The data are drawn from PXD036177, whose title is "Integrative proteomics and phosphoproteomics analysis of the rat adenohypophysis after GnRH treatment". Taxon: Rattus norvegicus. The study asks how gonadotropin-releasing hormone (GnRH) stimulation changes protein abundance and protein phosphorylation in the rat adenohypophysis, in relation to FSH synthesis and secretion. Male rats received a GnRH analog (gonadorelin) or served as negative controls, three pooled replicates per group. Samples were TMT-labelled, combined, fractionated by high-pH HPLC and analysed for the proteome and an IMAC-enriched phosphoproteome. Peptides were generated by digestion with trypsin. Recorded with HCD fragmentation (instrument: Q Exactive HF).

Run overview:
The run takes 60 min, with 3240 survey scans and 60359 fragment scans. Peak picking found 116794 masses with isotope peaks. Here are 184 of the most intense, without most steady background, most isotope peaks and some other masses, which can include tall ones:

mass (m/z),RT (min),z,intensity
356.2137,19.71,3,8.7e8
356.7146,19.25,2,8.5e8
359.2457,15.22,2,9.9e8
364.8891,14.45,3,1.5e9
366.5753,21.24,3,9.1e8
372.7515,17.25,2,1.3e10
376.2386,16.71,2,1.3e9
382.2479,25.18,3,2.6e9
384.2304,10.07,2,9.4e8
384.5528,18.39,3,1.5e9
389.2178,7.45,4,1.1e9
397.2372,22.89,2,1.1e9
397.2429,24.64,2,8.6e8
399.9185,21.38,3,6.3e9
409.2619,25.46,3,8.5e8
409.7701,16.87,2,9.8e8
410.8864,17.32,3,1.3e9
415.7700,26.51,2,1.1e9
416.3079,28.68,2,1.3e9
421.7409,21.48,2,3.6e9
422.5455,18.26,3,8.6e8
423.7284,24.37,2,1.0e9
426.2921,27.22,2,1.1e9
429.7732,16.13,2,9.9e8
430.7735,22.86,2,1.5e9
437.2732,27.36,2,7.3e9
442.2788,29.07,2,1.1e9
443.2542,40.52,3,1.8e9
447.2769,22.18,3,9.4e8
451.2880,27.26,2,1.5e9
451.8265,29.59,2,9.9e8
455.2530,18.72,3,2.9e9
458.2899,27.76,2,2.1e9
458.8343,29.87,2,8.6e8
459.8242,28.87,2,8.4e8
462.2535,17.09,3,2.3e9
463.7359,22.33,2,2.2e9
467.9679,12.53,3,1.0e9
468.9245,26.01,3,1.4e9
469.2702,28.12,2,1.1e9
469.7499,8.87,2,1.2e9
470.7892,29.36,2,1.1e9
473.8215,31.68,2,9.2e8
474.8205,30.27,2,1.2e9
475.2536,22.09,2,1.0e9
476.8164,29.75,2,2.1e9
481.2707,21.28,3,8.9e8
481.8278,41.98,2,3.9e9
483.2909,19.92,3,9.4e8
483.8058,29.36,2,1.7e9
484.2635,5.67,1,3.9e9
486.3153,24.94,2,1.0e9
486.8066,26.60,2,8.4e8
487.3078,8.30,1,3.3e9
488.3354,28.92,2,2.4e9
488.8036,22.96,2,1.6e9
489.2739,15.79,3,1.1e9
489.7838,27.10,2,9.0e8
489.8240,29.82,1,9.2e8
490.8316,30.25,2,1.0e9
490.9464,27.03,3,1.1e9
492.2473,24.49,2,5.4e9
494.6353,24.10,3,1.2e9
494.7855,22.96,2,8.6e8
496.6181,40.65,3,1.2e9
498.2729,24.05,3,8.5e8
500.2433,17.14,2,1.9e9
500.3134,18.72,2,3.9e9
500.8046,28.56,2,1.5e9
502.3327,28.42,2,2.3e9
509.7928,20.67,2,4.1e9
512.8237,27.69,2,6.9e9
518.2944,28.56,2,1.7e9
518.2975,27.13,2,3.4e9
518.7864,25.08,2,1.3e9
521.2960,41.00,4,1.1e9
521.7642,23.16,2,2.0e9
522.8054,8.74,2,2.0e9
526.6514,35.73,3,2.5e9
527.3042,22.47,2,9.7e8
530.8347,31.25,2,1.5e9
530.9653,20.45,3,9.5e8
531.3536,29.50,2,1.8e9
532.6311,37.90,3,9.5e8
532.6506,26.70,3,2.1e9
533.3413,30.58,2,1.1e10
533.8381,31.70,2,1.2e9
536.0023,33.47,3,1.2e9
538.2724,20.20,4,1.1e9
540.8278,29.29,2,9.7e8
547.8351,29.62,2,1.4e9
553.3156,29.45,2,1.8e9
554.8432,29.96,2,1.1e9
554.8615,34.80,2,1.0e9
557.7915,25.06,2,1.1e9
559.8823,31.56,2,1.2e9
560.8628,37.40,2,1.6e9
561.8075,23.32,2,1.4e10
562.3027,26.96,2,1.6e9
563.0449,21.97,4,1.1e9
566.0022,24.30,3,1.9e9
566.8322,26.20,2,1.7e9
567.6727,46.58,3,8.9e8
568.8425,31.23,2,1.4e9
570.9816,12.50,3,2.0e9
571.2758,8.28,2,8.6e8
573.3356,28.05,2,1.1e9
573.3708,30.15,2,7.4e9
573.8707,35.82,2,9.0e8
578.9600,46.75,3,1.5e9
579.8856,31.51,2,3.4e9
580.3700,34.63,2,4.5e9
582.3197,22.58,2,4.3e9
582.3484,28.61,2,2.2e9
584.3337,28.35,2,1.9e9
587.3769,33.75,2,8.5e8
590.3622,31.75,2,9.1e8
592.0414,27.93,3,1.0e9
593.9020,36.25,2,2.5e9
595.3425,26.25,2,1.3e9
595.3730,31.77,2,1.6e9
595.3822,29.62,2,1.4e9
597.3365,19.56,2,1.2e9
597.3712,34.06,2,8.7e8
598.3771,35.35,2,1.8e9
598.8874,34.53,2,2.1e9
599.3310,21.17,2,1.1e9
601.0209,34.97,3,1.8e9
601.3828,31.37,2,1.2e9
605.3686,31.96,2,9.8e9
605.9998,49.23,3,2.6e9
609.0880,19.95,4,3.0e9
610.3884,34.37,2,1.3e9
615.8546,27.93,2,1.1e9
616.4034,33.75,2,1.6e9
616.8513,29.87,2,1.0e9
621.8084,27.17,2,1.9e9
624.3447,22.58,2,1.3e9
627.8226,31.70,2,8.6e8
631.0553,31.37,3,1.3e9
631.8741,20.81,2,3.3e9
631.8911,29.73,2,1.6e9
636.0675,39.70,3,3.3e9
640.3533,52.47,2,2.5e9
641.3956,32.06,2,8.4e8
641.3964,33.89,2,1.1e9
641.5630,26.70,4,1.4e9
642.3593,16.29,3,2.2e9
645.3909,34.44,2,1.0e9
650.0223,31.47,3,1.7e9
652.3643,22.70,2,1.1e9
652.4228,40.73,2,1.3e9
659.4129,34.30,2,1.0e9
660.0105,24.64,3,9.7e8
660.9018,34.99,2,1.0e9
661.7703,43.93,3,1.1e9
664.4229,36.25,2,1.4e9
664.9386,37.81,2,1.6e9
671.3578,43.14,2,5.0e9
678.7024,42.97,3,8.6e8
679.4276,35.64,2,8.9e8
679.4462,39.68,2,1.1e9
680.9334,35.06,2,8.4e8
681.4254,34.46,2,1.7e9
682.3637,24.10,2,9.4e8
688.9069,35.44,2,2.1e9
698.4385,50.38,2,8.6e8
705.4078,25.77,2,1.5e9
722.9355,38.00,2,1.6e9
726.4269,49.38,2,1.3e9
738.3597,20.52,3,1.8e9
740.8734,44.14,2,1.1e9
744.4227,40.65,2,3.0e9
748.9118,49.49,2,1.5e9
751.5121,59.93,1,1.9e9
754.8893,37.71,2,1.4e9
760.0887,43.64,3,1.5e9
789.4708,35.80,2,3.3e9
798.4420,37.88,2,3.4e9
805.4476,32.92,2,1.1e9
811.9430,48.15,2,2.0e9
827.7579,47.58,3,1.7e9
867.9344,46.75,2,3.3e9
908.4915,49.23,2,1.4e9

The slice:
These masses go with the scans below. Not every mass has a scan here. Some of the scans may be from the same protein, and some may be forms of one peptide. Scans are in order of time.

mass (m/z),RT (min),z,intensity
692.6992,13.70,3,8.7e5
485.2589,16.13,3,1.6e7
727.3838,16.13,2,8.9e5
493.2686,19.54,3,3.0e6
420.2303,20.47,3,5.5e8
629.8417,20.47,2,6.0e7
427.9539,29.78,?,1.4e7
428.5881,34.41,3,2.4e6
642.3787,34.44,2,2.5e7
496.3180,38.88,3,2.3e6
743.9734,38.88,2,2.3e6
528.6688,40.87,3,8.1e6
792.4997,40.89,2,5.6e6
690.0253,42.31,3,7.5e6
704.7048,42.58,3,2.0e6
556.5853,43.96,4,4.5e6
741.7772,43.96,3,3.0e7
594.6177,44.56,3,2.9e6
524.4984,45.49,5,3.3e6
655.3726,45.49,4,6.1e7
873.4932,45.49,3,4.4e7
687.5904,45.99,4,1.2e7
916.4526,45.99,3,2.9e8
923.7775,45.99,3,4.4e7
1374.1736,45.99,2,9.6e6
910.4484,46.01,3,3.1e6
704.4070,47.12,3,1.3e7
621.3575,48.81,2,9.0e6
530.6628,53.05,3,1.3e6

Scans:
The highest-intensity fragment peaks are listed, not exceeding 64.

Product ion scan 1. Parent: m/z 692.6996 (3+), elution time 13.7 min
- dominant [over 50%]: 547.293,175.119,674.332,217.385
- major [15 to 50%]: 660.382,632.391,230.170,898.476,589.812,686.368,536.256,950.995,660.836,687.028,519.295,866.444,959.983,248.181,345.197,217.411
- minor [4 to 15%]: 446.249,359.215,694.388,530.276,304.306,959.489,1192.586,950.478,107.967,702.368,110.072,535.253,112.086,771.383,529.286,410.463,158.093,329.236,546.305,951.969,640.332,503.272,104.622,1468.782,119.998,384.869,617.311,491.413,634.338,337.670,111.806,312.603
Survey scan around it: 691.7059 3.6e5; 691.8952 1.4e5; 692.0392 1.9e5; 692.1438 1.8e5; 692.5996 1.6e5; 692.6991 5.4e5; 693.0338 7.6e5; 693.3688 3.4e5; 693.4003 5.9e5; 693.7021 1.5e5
Putative peptide: (tmt)-DGGASGPPPGRPVGASSGPAR
Confidence: very likely, 90%
Explained peaks: y12-H2O^2 547.29; y1 175.12; b6 674.33; intact tag 230.17; y10 898.48; b11^2 589.81; precursor-NH3^3 687.03; y20^2 866.44; b1 345.20; b4 530.28; Imm-R-NH3 112.09; b7 771.38; y1-NH3 158.09; b5 617.31

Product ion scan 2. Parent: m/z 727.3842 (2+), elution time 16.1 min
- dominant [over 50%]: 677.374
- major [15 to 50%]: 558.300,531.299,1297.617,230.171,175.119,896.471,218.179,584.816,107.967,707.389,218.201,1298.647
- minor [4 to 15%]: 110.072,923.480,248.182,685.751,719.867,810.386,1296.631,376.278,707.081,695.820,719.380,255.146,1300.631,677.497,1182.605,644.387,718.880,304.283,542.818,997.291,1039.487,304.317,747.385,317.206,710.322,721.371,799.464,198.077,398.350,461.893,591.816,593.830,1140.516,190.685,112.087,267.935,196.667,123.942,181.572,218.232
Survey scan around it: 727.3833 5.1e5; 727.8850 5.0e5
Putative peptide: (tmt)-SVDIHDSAQPR
Confidence: near certain, 99%
Explained peaks: y5 558.30; b3 531.30; intact tag 230.17; y1 175.12; b6 896.47; Imm-H 110.07; y8 923.48; y7 810.39; precursor-NH3^2 isotope 719.38; y2-NH3 255.15; b9 1182.61; b4 644.39; precursor-NH3^2 718.88; b1 317.21; Imm-R-NH3 112.09

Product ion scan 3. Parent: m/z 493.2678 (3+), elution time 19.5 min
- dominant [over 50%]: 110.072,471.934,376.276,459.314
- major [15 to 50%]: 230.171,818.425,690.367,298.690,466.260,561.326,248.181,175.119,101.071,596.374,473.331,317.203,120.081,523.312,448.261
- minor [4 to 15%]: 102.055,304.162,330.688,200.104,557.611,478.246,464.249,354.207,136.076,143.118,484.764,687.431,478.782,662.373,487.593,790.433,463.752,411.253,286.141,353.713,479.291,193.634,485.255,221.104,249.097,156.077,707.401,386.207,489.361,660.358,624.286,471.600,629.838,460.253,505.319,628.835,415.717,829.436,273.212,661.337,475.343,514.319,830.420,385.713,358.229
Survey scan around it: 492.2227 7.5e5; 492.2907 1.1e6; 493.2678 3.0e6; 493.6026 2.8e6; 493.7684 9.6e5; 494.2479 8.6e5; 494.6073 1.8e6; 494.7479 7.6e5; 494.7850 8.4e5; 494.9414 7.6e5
Putative peptide: (tmt)-SPFEQHM(ox)K(tmt)
Confidence: near certain, 99%
Explained peaks: Imm-H 110.07; precursor-CH4SO^3 471.93; y1 376.28; y2-CH4SO 459.31; intact tag 230.17; b5 818.43; b4 690.37; y3-CH4SO^2 298.69; b3 561.33; Imm-Q 101.07; y3-CH4SO 596.37; b1 317.20; Imm-F 120.08; y2 523.31; Imm-E 102.06; y3^2 330.69; b6^2 478.25; a4 662.37; precursor-NH3^3 487.59; a5 790.43; y4-NH3^2 386.21

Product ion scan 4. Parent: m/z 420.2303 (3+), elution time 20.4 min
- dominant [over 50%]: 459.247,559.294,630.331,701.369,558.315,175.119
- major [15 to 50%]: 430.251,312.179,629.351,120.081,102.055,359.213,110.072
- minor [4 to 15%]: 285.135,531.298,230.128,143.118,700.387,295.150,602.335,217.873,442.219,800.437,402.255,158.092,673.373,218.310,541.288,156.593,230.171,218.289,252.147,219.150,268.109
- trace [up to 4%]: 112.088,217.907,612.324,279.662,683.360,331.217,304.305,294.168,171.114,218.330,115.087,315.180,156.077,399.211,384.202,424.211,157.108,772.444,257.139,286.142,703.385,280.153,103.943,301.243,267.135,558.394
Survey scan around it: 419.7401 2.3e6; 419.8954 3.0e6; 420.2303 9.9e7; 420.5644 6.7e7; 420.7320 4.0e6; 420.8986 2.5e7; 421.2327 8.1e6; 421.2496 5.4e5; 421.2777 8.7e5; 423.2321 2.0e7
Putative peptide: (tmt)-EAEAAVFHR
Confidence: near certain, 99%
Explained peaks: y3 459.25; b3 559.29; b4 630.33; b5 701.37; y4 558.32; y1 175.12; b2 430.25; y2 312.18; y5 629.35; Imm-F 120.08; Imm-E 102.06; b1 359.21; Imm-H 110.07; FH internal 285.14; a3 531.30; y3^2 230.13; AV-CO internal 143.12; y6 700.39; y2-NH3 295.15; a4 602.34; y3-NH3 442.22; b6 800.44; a2 402.26; y1-NH3 158.09; a5 673.37; b3-H2O 541.29; y2^2 156.59; intact tag 230.17; Imm-R-NH3 112.09; b4-H2O 612.32; y4^2 279.66; b5-H2O 683.36; a1 331.22; y2-H2O 294.17; AV internal 171.11; y5^2 315.18; VFH internal 384.20; y1-H2O 157.11; a6 772.44; FH-CO internal 257.14

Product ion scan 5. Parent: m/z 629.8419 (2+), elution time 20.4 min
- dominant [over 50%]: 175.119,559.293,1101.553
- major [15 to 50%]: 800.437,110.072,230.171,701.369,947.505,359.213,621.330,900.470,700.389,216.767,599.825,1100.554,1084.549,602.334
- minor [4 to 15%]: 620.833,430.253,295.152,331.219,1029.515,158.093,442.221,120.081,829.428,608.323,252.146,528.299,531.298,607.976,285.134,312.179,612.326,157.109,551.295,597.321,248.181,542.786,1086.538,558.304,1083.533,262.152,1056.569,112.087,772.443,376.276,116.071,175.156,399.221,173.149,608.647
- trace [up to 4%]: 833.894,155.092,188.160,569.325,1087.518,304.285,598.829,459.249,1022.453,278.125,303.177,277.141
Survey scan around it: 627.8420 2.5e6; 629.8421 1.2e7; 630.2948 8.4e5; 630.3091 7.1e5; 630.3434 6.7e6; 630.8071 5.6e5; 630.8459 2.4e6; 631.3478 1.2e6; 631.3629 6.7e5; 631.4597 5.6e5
The same neutral mass as scan 4, at another charge and at about the same time. The peaks in common include that scan's b2, b3, b5, b6, y1, y2, y3 and y6.
Putative peptide: (tmt)-EAEAAVFHR
Confidence: near certain, 99%
Explained peaks: y1 175.12; b3 559.29; b6 800.44; Imm-H 110.07; intact tag 230.17; b5 701.37; b7 947.51; b1 359.21; precursor-NH3^2 621.33; y8 900.47; y6 700.39; precursor-H2O^2 620.83; b2 430.25; y2-NH3 295.15; a1 331.22; y1-NH3 158.09; y3-NH3 442.22; Imm-F 120.08; y7 829.43; a3 531.30; FH internal 285.13; y2 312.18; b4-H2O 612.33; y1-H2O 157.11; b8^2 542.79; Imm-R-NH3 112.09; a6 772.44; y3 459.25

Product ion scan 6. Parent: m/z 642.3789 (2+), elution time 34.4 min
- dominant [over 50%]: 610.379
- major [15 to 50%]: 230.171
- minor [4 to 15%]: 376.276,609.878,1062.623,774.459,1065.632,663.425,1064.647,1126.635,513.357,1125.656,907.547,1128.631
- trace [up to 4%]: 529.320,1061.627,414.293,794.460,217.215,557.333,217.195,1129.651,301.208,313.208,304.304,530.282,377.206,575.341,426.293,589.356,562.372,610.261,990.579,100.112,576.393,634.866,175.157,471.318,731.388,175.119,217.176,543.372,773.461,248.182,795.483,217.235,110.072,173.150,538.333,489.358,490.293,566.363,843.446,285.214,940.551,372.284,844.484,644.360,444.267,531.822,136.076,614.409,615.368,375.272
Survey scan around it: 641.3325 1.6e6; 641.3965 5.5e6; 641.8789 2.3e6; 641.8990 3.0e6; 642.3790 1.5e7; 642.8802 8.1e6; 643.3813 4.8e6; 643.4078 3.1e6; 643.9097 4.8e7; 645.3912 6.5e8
Putative peptide: (tmt)-M(ox)LMSSIK(tmt)
Confidence: very likely, 90%
Explained peaks: precursor-CH4SO^2 610.38; intact tag 230.17; y1 376.28; y4 663.43; y6 907.55; y5 794.46; b3-CH4SO 557.33; b1 377.21; b2-CH4SO 426.29; y3 576.39; y2 489.36; b2 490.29; b6-CH4SO 844.48; b4-CH4SO 644.36

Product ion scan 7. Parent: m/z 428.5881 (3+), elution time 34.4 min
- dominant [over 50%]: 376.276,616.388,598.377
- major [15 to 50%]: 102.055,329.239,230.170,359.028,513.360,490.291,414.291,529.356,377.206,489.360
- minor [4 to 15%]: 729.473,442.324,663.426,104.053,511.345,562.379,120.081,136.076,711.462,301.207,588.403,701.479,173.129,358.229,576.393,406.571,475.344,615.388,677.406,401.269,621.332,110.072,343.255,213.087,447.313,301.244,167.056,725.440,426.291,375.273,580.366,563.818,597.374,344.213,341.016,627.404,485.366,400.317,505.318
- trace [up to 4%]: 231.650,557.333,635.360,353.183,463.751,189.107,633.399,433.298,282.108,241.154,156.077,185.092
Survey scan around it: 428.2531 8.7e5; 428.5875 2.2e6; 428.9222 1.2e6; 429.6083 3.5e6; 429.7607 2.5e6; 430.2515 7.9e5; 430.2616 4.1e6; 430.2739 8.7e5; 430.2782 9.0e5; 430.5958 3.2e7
The same neutral mass as scan 6, at another charge and at about the same time. The peaks in common include scan 6's b1, b2, y1, y2, y3 and y4.
Putative peptide: (tmt)-M(ox)LMSSIK(tmt)
Confidence: near certain, 99%
Explained peaks: y1 376.28; intact tag 230.17; b2 490.29; b1 377.21; y2 489.36; y4 663.43; Imm-M 104.05; y3 576.39; b3 621.33; b2-CH4SO 426.29; b3-CH4SO 557.33

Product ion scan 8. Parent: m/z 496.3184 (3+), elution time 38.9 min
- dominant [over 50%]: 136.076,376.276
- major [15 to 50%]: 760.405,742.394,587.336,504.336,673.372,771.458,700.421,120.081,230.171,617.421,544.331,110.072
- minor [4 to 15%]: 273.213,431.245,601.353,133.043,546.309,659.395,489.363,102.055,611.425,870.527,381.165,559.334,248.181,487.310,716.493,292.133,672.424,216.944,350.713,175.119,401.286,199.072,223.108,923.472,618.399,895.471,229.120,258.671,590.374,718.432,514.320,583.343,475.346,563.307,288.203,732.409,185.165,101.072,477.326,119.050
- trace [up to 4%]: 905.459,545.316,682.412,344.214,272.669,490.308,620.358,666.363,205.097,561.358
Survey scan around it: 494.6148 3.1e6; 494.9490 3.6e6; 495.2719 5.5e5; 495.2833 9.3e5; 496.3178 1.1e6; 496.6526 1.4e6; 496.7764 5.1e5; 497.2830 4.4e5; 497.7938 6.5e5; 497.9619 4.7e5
Putative peptide: (tmt)-VSGNLAVIQK(tmt)
Confidence: very likely, 95%
Explained peaks: y1 376.28; b4 587.34; y2 504.34; b6 771.46; b5 700.42; intact tag 230.17; y3 617.42; b7 870.53; y2-NH3 487.31; y4 716.49; a5 672.42; Imm-Q 101.07; b5-H2O 682.41

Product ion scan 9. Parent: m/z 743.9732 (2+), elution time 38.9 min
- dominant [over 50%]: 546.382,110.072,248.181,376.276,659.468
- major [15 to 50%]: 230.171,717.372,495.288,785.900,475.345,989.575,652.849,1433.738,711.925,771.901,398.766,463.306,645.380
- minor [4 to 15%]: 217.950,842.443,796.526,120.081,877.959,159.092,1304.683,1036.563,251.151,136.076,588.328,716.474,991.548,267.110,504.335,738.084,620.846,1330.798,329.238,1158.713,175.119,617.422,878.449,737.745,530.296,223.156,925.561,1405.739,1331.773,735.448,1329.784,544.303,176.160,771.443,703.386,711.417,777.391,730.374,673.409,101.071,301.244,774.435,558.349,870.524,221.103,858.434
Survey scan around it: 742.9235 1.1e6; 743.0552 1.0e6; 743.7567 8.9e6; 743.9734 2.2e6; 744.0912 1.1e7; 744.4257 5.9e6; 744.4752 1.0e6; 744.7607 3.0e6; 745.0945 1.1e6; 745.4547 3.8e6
Same neutral mass as scan 8, at another charge and at about the same time. The peaks in common include that scan's b6, b7, y1, y2 and y3.
Putative peptide: (tmt)-VSGNLAVIQK(tmt)
Confidence: toss-up, 50%
Explained peaks: y1 376.28; intact tag 230.17; y4 716.47; y2 504.34; b1 329.24; y9 1158.71; y3 617.42; precursor-NH3^2 735.45; b6 771.44; Imm-Q 101.07; a1 301.24; b7 870.52

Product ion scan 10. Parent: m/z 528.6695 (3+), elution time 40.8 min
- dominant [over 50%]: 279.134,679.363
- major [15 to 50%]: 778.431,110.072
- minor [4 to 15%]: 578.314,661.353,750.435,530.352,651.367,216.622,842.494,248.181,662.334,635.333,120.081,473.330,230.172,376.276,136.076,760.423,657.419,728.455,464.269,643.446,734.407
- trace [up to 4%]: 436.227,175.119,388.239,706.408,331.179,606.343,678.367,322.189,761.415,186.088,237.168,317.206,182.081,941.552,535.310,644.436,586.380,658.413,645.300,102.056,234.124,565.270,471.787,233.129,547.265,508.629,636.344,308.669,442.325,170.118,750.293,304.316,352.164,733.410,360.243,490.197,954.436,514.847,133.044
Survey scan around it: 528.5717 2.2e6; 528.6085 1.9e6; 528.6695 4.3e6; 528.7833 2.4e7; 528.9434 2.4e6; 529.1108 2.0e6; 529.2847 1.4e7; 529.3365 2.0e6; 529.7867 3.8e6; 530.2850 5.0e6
Putative peptide: (tmt)-IVSGAANVIGPK(tmt)
Confidence: very likely, 90%
Explained peaks: y3 530.35; b7 842.49; y2 473.33; intact tag 230.17; y1 376.28; b5 657.42; b6 728.46; y4 643.45; y2^2 237.17; b8 941.55; b4 586.38; b2 442.33

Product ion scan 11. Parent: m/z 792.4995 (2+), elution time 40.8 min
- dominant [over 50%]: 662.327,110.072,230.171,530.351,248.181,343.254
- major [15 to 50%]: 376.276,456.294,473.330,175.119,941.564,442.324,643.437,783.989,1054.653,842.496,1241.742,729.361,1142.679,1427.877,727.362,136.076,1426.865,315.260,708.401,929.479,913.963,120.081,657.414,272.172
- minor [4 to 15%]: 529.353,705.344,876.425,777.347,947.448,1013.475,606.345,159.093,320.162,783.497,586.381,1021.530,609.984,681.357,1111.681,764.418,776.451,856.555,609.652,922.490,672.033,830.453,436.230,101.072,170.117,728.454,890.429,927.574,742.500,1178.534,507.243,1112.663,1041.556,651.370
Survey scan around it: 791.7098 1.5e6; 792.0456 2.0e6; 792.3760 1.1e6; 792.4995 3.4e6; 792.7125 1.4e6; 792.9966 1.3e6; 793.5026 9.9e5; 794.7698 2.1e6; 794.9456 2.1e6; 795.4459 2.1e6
The same neutral mass as scan 10, in a different charge state and at about the same time. The peaks in common include scan 10's b5, b6, b7, b8, y1, y2, y3 and y4.
Putative peptide: (tmt)-IVSGAANVIGPK(tmt)
Confidence: near certain, 99%
Explained peaks: intact tag 230.17; y3 530.35; b1 343.25; y1 376.28; y2 473.33; b8 941.56; b2 442.32; y4 643.44; precursor-NH3^2 783.99; b9 1054.65; b7 842.50; y11 1241.74; y10 1142.68; a1 315.26; b5 657.41; b3 529.35; precursor-H2O^2 783.50; b4 586.38; b10 1111.68; y6 856.56; b6 728.45; y7 927.57; y5 742.50

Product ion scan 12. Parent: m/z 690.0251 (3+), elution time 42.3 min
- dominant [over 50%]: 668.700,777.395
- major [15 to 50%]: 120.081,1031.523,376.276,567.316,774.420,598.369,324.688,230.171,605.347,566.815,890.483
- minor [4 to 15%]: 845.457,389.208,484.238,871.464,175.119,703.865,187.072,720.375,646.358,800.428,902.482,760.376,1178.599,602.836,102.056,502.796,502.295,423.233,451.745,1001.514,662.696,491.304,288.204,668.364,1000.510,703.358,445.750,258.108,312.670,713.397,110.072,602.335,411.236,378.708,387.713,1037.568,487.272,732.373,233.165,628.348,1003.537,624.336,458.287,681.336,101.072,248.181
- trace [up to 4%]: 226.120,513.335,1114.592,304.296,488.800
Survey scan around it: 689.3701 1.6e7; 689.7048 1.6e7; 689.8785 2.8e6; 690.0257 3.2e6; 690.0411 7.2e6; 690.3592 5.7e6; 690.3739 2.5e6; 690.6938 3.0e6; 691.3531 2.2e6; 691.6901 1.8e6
Putative peptide: (tmt)-LDSTQAGEFLGDNDK(tmt)
Confidence: near certain, 99%
Explained peaks: y5 777.40; Imm-F 120.08; b8 1031.52; y1 376.28; b5 774.42; intact tag 230.17; y3 605.35; y6 890.48; b6 845.46; GE internal 187.07; y4 720.38; b4 646.36; b7 902.48; y5-NH3 760.38; b9 1178.60; Imm-E 102.06; y2 491.30; y4-NH3 703.36; y6^2 445.75; AGE internal 258.11; b4-H2O 628.35; b2 458.29; Imm-Q 101.07

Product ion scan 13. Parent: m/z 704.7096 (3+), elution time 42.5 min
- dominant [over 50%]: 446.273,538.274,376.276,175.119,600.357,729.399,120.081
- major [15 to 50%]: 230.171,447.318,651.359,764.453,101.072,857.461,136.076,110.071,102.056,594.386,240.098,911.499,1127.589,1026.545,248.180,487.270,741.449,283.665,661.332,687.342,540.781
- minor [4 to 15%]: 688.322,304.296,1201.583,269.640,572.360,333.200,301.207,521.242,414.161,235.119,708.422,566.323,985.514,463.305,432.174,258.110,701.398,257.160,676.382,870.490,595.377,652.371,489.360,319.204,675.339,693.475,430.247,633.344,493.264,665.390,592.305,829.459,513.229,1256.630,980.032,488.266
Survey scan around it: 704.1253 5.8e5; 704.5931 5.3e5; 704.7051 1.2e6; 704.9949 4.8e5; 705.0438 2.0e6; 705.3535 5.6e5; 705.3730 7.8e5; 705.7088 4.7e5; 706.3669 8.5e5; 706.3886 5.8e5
Putative peptide: (tmt)-AEGLEQQTDFLLPHER
Confidence: very likely, 90%
Explained peaks: y4 538.27; y1 175.12; b4 600.36; b5 729.40; Imm-F 120.08; intact tag 230.17; y5 651.36; y6 764.45; Imm-Q 101.07; b6 857.46; Imm-H 110.07; Imm-E 102.06; EQ-H2O internal 240.10; y7 911.50; y9 1127.59; y8 1026.55; b3 487.27; b9 1201.58; y4^2 269.64; a4 572.36; b1 301.21; y4-NH3 521.24; PH internal 235.12; b7 985.51; EQ internal 258.11; b2 430.25; y5-H2O 633.34; a6 829.46

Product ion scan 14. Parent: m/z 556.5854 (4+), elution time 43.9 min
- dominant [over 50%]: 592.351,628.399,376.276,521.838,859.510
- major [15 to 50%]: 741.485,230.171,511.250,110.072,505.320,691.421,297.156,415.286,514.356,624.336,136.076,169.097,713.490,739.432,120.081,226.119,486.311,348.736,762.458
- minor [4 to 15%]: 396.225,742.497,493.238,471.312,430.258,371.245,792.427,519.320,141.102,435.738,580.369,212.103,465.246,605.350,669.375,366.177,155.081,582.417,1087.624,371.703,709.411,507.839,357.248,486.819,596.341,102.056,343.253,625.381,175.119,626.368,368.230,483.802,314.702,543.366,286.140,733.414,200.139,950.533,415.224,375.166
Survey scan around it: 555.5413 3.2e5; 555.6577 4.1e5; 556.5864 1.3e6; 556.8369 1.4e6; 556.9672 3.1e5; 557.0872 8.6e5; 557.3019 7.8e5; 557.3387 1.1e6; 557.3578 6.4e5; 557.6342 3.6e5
Putative peptide: K(tmt)GVNLPGAAVDLPAVSEK(tmt)
Confidence: very likely, 95%
Explained peaks: y3 592.35; b4 628.40; y1 376.28; y6 859.51; b5 741.49; intact tag 230.17; PGAAVD internal 511.25; y2 505.32; y4 691.42; PGAA internal 297.16; b2 415.29; b3 514.36; PA internal 169.10; a5 713.49; PGA internal 226.12; y5 762.46; PGAAV internal 396.23; y6^2 430.26; b5^2 371.25; b9^2 519.32; PA-CO internal 141.10; PG internal 155.08; y8 1087.62; Imm-E 102.06; b11^2 626.37; b8^2 483.80; b4^2 314.70; AVD internal 286.14; y13-NH3^2 733.41

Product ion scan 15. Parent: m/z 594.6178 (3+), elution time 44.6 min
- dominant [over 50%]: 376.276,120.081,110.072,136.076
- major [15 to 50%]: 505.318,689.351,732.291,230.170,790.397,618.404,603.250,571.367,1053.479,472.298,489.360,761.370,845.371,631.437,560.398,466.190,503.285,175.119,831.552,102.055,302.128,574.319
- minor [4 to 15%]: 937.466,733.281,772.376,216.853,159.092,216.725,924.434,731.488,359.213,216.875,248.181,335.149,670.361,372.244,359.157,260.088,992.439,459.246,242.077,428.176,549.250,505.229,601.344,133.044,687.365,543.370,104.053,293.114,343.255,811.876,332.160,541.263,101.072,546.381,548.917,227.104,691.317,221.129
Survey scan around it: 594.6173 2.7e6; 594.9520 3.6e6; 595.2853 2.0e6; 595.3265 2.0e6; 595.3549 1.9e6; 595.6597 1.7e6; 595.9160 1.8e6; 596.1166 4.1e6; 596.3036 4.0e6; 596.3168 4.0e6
Putative peptide: (tmt)-AAMADTFLEHMC(cam)R
Confidence: near certain, 99%
Explained peaks: Imm-F 120.08; Imm-H 110.07; b5 689.35; y5 732.29; intact tag 230.17; b6 790.40; y4 603.25; y6 845.37; y3 466.19; b3 503.29; y1 175.12; Imm-E 102.06; y4^2 302.13; b4 574.32; b7 937.47; y2 335.15; b2 372.24; y7 992.44; Imm-C(cam) 133.04; Imm-M 104.05

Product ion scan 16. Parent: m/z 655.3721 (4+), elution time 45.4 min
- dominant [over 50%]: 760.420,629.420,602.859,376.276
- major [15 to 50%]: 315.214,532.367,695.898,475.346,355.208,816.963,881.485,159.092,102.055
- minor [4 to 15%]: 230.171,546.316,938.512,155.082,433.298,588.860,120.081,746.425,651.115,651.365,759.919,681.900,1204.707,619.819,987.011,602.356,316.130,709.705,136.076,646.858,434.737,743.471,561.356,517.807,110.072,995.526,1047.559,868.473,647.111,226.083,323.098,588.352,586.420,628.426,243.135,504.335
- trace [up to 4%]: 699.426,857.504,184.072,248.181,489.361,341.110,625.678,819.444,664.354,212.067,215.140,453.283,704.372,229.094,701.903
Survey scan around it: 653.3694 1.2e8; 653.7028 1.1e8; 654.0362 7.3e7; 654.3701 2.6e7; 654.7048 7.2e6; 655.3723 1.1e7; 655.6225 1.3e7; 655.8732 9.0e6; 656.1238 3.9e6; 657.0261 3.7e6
Putative peptide: (tmt)-K(tmt)GFNEGLWEIENNPGVK(tmt)
Confidence: near certain, 99%
Explained peaks: b9^2 760.42; y4 629.42; b7^2 602.86; y1 376.28; y4^2 315.21; y3 532.37; b8^2 695.90; y2 475.35; b10^2 816.96; b11^2 881.49; Imm-W 159.09; Imm-E 102.06; intact tag 230.17; b6^2 546.32; b12^2 938.51; PG internal 155.08; Imm-F 120.08; precursor-NH3^4 651.12; precursor-NH3^4 isotope 651.37; b7 1204.71; b13-NH3^2 987.01; WE internal 316.13; y5 743.47; b5^2 517.81; b13^2 995.53; EI internal 243.14; y6 857.50; EI-CO internal 215.14; b4^2 453.28; NN internal 229.09

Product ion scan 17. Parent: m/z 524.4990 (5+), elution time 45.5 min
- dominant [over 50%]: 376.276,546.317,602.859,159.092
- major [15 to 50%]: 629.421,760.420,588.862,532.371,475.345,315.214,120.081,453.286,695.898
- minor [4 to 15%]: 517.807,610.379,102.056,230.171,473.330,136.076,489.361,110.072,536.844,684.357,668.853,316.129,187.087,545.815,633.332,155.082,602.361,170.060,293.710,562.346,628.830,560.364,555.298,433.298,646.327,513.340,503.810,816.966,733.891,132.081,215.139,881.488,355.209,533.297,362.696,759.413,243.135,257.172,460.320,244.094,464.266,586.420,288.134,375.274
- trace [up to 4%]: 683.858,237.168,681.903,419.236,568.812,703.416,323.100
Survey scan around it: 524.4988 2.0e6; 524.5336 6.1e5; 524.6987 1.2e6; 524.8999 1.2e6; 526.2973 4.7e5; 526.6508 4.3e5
Same neutral mass as scan 16, in a different charge state and at about the same time. Shared peaks include scan 16's b9^2, b10^2, b11^2, y1, y2, y3, y4 and y4^2.
Putative peptide: (tmt)-K(tmt)GFNEGLWEIENNPGVK(tmt)
Confidence: near certain, 99%
Explained peaks: y1 376.28; b6^2 546.32; b7^2 602.86; Imm-W 159.09; y4 629.42; b9^2 760.42; y3 532.37; y2 475.35; y4^2 315.21; Imm-F 120.08; b4^2 453.29; b8^2 695.90; b5^2 517.81; Imm-E 102.06; intact tag 230.17; WE internal 316.13; PG internal 155.08; b10^2 816.97; EI-CO internal 215.14; b11^2 881.49; EI internal 243.14; NE internal 244.09; WE-CO internal 288.13

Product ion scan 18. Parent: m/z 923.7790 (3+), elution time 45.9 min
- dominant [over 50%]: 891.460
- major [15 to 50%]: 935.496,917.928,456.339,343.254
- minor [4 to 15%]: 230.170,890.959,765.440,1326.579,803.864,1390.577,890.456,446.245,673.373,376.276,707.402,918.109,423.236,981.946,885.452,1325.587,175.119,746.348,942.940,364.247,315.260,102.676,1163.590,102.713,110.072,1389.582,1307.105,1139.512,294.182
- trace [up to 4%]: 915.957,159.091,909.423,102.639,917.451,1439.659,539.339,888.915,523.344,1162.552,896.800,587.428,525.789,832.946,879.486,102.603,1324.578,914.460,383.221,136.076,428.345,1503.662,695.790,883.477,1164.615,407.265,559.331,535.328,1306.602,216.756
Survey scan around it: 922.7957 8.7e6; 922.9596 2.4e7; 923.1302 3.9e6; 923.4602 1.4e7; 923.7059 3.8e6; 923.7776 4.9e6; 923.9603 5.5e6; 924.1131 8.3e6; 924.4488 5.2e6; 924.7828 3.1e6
Putative peptide: (tmt)-TDLNPDNLQGGDDLDPNYVLSSR plus a sodium ion in place of a proton (+21.982 Da), site not determined
Confidence: toss-up, 40%
Explained peaks: y8 935.50; intact tag 230.17; b2 446.25; b4 673.37; precursor-NH3^3 918.11; b6 885.45; y1 175.12; y17^2 942.94; y21^2 1162.55; Imm-Y 136.08; b3 559.33

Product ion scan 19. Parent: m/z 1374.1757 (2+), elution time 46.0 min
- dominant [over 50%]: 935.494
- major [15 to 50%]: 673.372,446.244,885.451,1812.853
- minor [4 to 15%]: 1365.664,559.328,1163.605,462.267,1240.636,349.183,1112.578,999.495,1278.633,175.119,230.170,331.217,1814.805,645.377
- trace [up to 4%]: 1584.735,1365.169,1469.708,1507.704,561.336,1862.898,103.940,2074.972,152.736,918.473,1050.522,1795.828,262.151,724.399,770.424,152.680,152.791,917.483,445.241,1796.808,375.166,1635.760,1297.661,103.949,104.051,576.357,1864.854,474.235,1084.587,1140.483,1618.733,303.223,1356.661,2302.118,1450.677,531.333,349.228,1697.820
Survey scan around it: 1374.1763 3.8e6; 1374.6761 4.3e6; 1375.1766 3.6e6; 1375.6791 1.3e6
Putative peptide: (tmt)-TDLNPDNLQGGDDLDPNYVLSSR
Confidence: near certain, 99%
Explained peaks: y8 935.49; b4 673.37; b2 446.24; b6 885.45; b15 1812.85; precursor-NH3^2 1365.66; b3 559.33; y10 1163.61; y4 462.27; b9 1240.64; y3 349.18; b8 1112.58; b7 999.50; y11 1278.63; y1 175.12; intact tag 230.17; b1 331.22; a4 645.38; b13 1584.74; precursor-H2O^2 1365.17; b12 1469.71; y14 1507.70; y5 561.34; y17 1862.90; y19 2074.97; y8-NH3 918.47; y9 1050.52; b15-NH3 1795.83; y2 262.15; y6 724.40; b5 770.42; y8-H2O 917.48; y4-NH3 445.24; PNY internal 375.17; y15 1635.76; b10 1297.66; PNYV internal 474.24; a8 1084.59; y15-NH3 1618.73; a1 303.22; y13 1450.68; a3 531.33; b14 1697.82

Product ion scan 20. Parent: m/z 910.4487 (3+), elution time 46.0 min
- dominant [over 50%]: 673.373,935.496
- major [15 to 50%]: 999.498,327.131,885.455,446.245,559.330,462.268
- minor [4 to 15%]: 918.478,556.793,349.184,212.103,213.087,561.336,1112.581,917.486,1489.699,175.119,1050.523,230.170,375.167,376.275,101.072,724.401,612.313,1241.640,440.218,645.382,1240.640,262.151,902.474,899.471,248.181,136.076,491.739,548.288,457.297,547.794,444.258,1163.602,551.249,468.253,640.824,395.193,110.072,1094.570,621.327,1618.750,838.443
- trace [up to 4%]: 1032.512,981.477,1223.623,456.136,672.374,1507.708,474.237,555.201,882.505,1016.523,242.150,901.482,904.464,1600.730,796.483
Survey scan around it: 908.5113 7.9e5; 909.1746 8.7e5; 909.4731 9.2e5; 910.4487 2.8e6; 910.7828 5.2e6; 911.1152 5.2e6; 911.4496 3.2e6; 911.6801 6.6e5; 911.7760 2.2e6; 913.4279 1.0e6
Putative peptide: (tmt)-TDLNPDNLQGGDD(-h2o)LDPNYVLSSR
Confidence: toss-up, 45%
Lower-ranked matches: (tmt)-TDLNPDNLQGGD(-h2o)DLDPNYVLSSR [toss-up, 45%]
Explained peaks (best match): b4 673.37; y8 935.50; b7 999.50; NPD internal 327.13; b6 885.46; b2 446.25; b3 559.33; y4 462.27; y8-NH3 918.48; y3 349.18; NP internal 212.10; PD internal 213.09; y5 561.34; b8 1112.58; y8-H2O 917.49; y14 1489.70; y1 175.12; y9 1050.52; intact tag 230.17; PNY internal 375.17; Imm-Q 101.07; y6 724.40; b9 isotope 1241.64; DLNP internal 440.22; a4 645.38; b9 1240.64; y2 262.15; Imm-Y 136.08; y4-H2O 444.26; y10 1163.60; y8^2 468.25; b8-H2O 1094.57; y7 838.44; y9-H2O 1032.51; b7-H2O 981.48; b9-NH3 1223.62; PNYV internal 474.24; LQ internal 242.15; y15-NH3 1600.73

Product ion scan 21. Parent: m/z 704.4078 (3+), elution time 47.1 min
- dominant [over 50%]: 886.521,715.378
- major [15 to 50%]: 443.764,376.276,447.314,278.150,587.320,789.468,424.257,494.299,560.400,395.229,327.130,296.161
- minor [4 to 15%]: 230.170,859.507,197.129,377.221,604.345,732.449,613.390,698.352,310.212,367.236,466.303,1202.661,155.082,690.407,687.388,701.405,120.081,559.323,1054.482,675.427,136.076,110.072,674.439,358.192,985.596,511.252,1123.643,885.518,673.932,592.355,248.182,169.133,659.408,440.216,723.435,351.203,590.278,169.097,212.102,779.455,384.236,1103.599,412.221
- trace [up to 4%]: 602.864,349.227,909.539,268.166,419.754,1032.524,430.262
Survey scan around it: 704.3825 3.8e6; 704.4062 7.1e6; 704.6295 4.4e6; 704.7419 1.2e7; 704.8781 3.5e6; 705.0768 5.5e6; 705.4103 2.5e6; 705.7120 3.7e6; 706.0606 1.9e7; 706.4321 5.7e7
Putative peptide: none found

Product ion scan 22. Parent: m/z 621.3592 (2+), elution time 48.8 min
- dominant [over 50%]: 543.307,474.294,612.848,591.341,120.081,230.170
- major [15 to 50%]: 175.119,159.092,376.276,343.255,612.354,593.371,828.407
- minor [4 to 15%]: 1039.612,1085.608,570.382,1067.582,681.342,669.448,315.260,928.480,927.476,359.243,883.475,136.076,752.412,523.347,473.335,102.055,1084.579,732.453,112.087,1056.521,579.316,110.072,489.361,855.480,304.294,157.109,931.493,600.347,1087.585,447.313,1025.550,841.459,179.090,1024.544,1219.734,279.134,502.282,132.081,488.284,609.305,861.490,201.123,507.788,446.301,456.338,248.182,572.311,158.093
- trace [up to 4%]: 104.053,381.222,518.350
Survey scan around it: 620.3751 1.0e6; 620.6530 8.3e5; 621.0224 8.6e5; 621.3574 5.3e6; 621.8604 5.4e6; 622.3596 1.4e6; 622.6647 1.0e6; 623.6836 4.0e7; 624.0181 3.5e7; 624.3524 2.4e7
Putative peptide: (tmt)-LLFEELAR with a sodium ion in place of a proton (+21.982 Da); the site is not settled
Confidence: very likely, 90%
Explained peaks: precursor-NH3^2 612.85; Imm-F 120.08; intact tag 230.17; y1 175.12; b1 343.26; precursor-H2O^2 612.35; a1 315.26; y3 359.24; b5 883.48; Imm-E 102.06; b4 732.45; Imm-R-NH3 112.09; a5 855.48; y1-H2O 157.11; b2 456.34; y1-NH3 158.09

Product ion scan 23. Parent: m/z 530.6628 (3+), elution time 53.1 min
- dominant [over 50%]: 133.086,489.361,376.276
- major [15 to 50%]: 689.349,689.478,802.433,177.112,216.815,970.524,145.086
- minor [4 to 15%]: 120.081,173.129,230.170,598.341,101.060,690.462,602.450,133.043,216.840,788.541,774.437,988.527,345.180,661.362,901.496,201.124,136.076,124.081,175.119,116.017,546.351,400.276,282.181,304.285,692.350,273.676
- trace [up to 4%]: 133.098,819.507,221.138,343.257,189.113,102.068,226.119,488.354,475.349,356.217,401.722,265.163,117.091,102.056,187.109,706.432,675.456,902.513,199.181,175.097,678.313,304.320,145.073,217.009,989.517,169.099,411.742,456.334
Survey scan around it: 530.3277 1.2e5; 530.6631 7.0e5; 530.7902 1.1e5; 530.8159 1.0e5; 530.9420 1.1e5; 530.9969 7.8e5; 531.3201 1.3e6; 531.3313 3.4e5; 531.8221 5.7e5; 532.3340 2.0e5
Putative peptide: (tmt)-GLEC(cam)LVSILK(tmt)
Confidence: near certain, 99%
Explained peaks: y2 489.36; y1 376.28; b4 689.35; y4 689.48; b5 802.43; b7-H2O 970.52; SI-CO internal 173.13; intact tag 230.17; y3 602.45; Imm-C(cam) 133.04; y5 788.54; a5 774.44; b7 988.53; b6 901.50; SI internal 201.12; b2 400.28; Imm-E 102.06; VS internal 187.11; VS-H2O internal 169.10

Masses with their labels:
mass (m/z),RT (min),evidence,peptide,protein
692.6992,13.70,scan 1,(tmt)-DGGASGPPPGRPVGASSGPAR,Zfp318
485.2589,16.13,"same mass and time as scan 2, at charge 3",(tmt)-SVDIHDSAQPR,Arfgef1
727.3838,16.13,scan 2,(tmt)-SVDIHDSAQPR,Arfgef1
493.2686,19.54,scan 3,(tmt)-SPFEQHM(ox)K(tmt),Fam3a
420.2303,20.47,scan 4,(tmt)-EAEAAVFHR,Pkm
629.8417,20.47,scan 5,(tmt)-EAEAAVFHR,Pkm
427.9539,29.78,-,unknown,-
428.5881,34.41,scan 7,(tmt)-M(ox)LMSSIK(tmt),Fam3a
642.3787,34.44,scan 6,(tmt)-M(ox)LMSSIK(tmt),Fam3a
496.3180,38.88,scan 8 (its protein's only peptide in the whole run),(tmt)-VSGNLAVIQK(tmt),Arhgap12 (rests on one peptide)
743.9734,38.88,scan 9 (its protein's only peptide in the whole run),(tmt)-VSGNLAVIQK(tmt) (uncertain),"Arhgap12, if the peptide is right (rests on one peptide)"
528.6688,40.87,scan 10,(tmt)-IVSGAANVIGPK(tmt),Fam3a
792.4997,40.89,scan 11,(tmt)-IVSGAANVIGPK(tmt),Fam3a
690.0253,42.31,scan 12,(tmt)-LDSTQAGEFLGDNDK(tmt),Arfgef1
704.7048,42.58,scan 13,(tmt)-AEGLEQQTDFLLPHER,Zfp318
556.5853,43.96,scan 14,K(tmt)GVNLPGAAVDLPAVSEK(tmt),Pkm
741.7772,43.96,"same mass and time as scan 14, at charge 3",K(tmt)GVNLPGAAVDLPAVSEK(tmt),Pkm
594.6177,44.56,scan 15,(tmt)-AAMADTFLEHMC(cam)R,Pkm
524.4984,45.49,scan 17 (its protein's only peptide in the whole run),(tmt)-K(tmt)GFNEGLWEIENNPGVK(tmt),Hdgfl3 (rests on one peptide)
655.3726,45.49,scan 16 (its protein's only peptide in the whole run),(tmt)-K(tmt)GFNEGLWEIENNPGVK(tmt),Hdgfl3 (rests on one peptide)
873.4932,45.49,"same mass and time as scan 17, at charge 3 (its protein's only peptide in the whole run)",(tmt)-K(tmt)GFNEGLWEIENNPGVK(tmt),Hdgfl3 (rests on one peptide)
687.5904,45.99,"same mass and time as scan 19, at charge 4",(tmt)-TDLNPDNLQGGDDLDPNYVLSSR,Ckb
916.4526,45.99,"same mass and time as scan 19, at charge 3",(tmt)-TDLNPDNLQGGDDLDPNYVLSSR,Ckb
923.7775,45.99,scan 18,(tmt)-TDLNPDNLQGGDDLDPNYVLSSR with a sodium ion in place of a proton (+21.982 Da) (unlocalised) (only a guess),"Ckb, if the peptide is right"
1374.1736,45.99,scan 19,(tmt)-TDLNPDNLQGGDDLDPNYVLSSR,Ckb
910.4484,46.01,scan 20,(tmt)-TDLNPDNLQGGDD(-h2o)LDPNYVLSSR (site uncertain),Ckb
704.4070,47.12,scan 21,unknown,-
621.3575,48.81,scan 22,(tmt)-LLFEELAR with a sodium ion in place of a proton (+21.982 Da); the site is not settled,Pkm
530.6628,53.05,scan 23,(tmt)-GLEC(cam)LVSILK(tmt),Arfgef1 (or a close relative)

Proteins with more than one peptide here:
- Scans 1 and 13: 2 peptides of Zinc finger protein 318 (Zfp318, F1M0H0). These scans cover residues 194-214 and 689-704 of its 2395 residues.
- Scans 2, 12 and 23: 3 peptides of Brefeldin A-inhibited guanine nucleotide-exchange protein 1 (Arfgef1, D4A631). These scans cover residues 609-618, 740-754 and 1566-1576 of its 1846 residues. 1 of the peptides could also come from a close relative.
- Scans 3, 6, 7, 10 and 11: 3 peptides of FAM3 metabolism regulating signaling molecule A (Fam3a, A0A0G2JYZ3). These scans cover residues 74-85, 92-98 and 219-226 of its 251 residues.
- Scans 4, 5, 14, 15 and 22: 4 peptides of Pyruvate kinase PKM (Pkm, P11980). These scans cover residues 20-32, 207-224 and 384-400 of its 531 residues.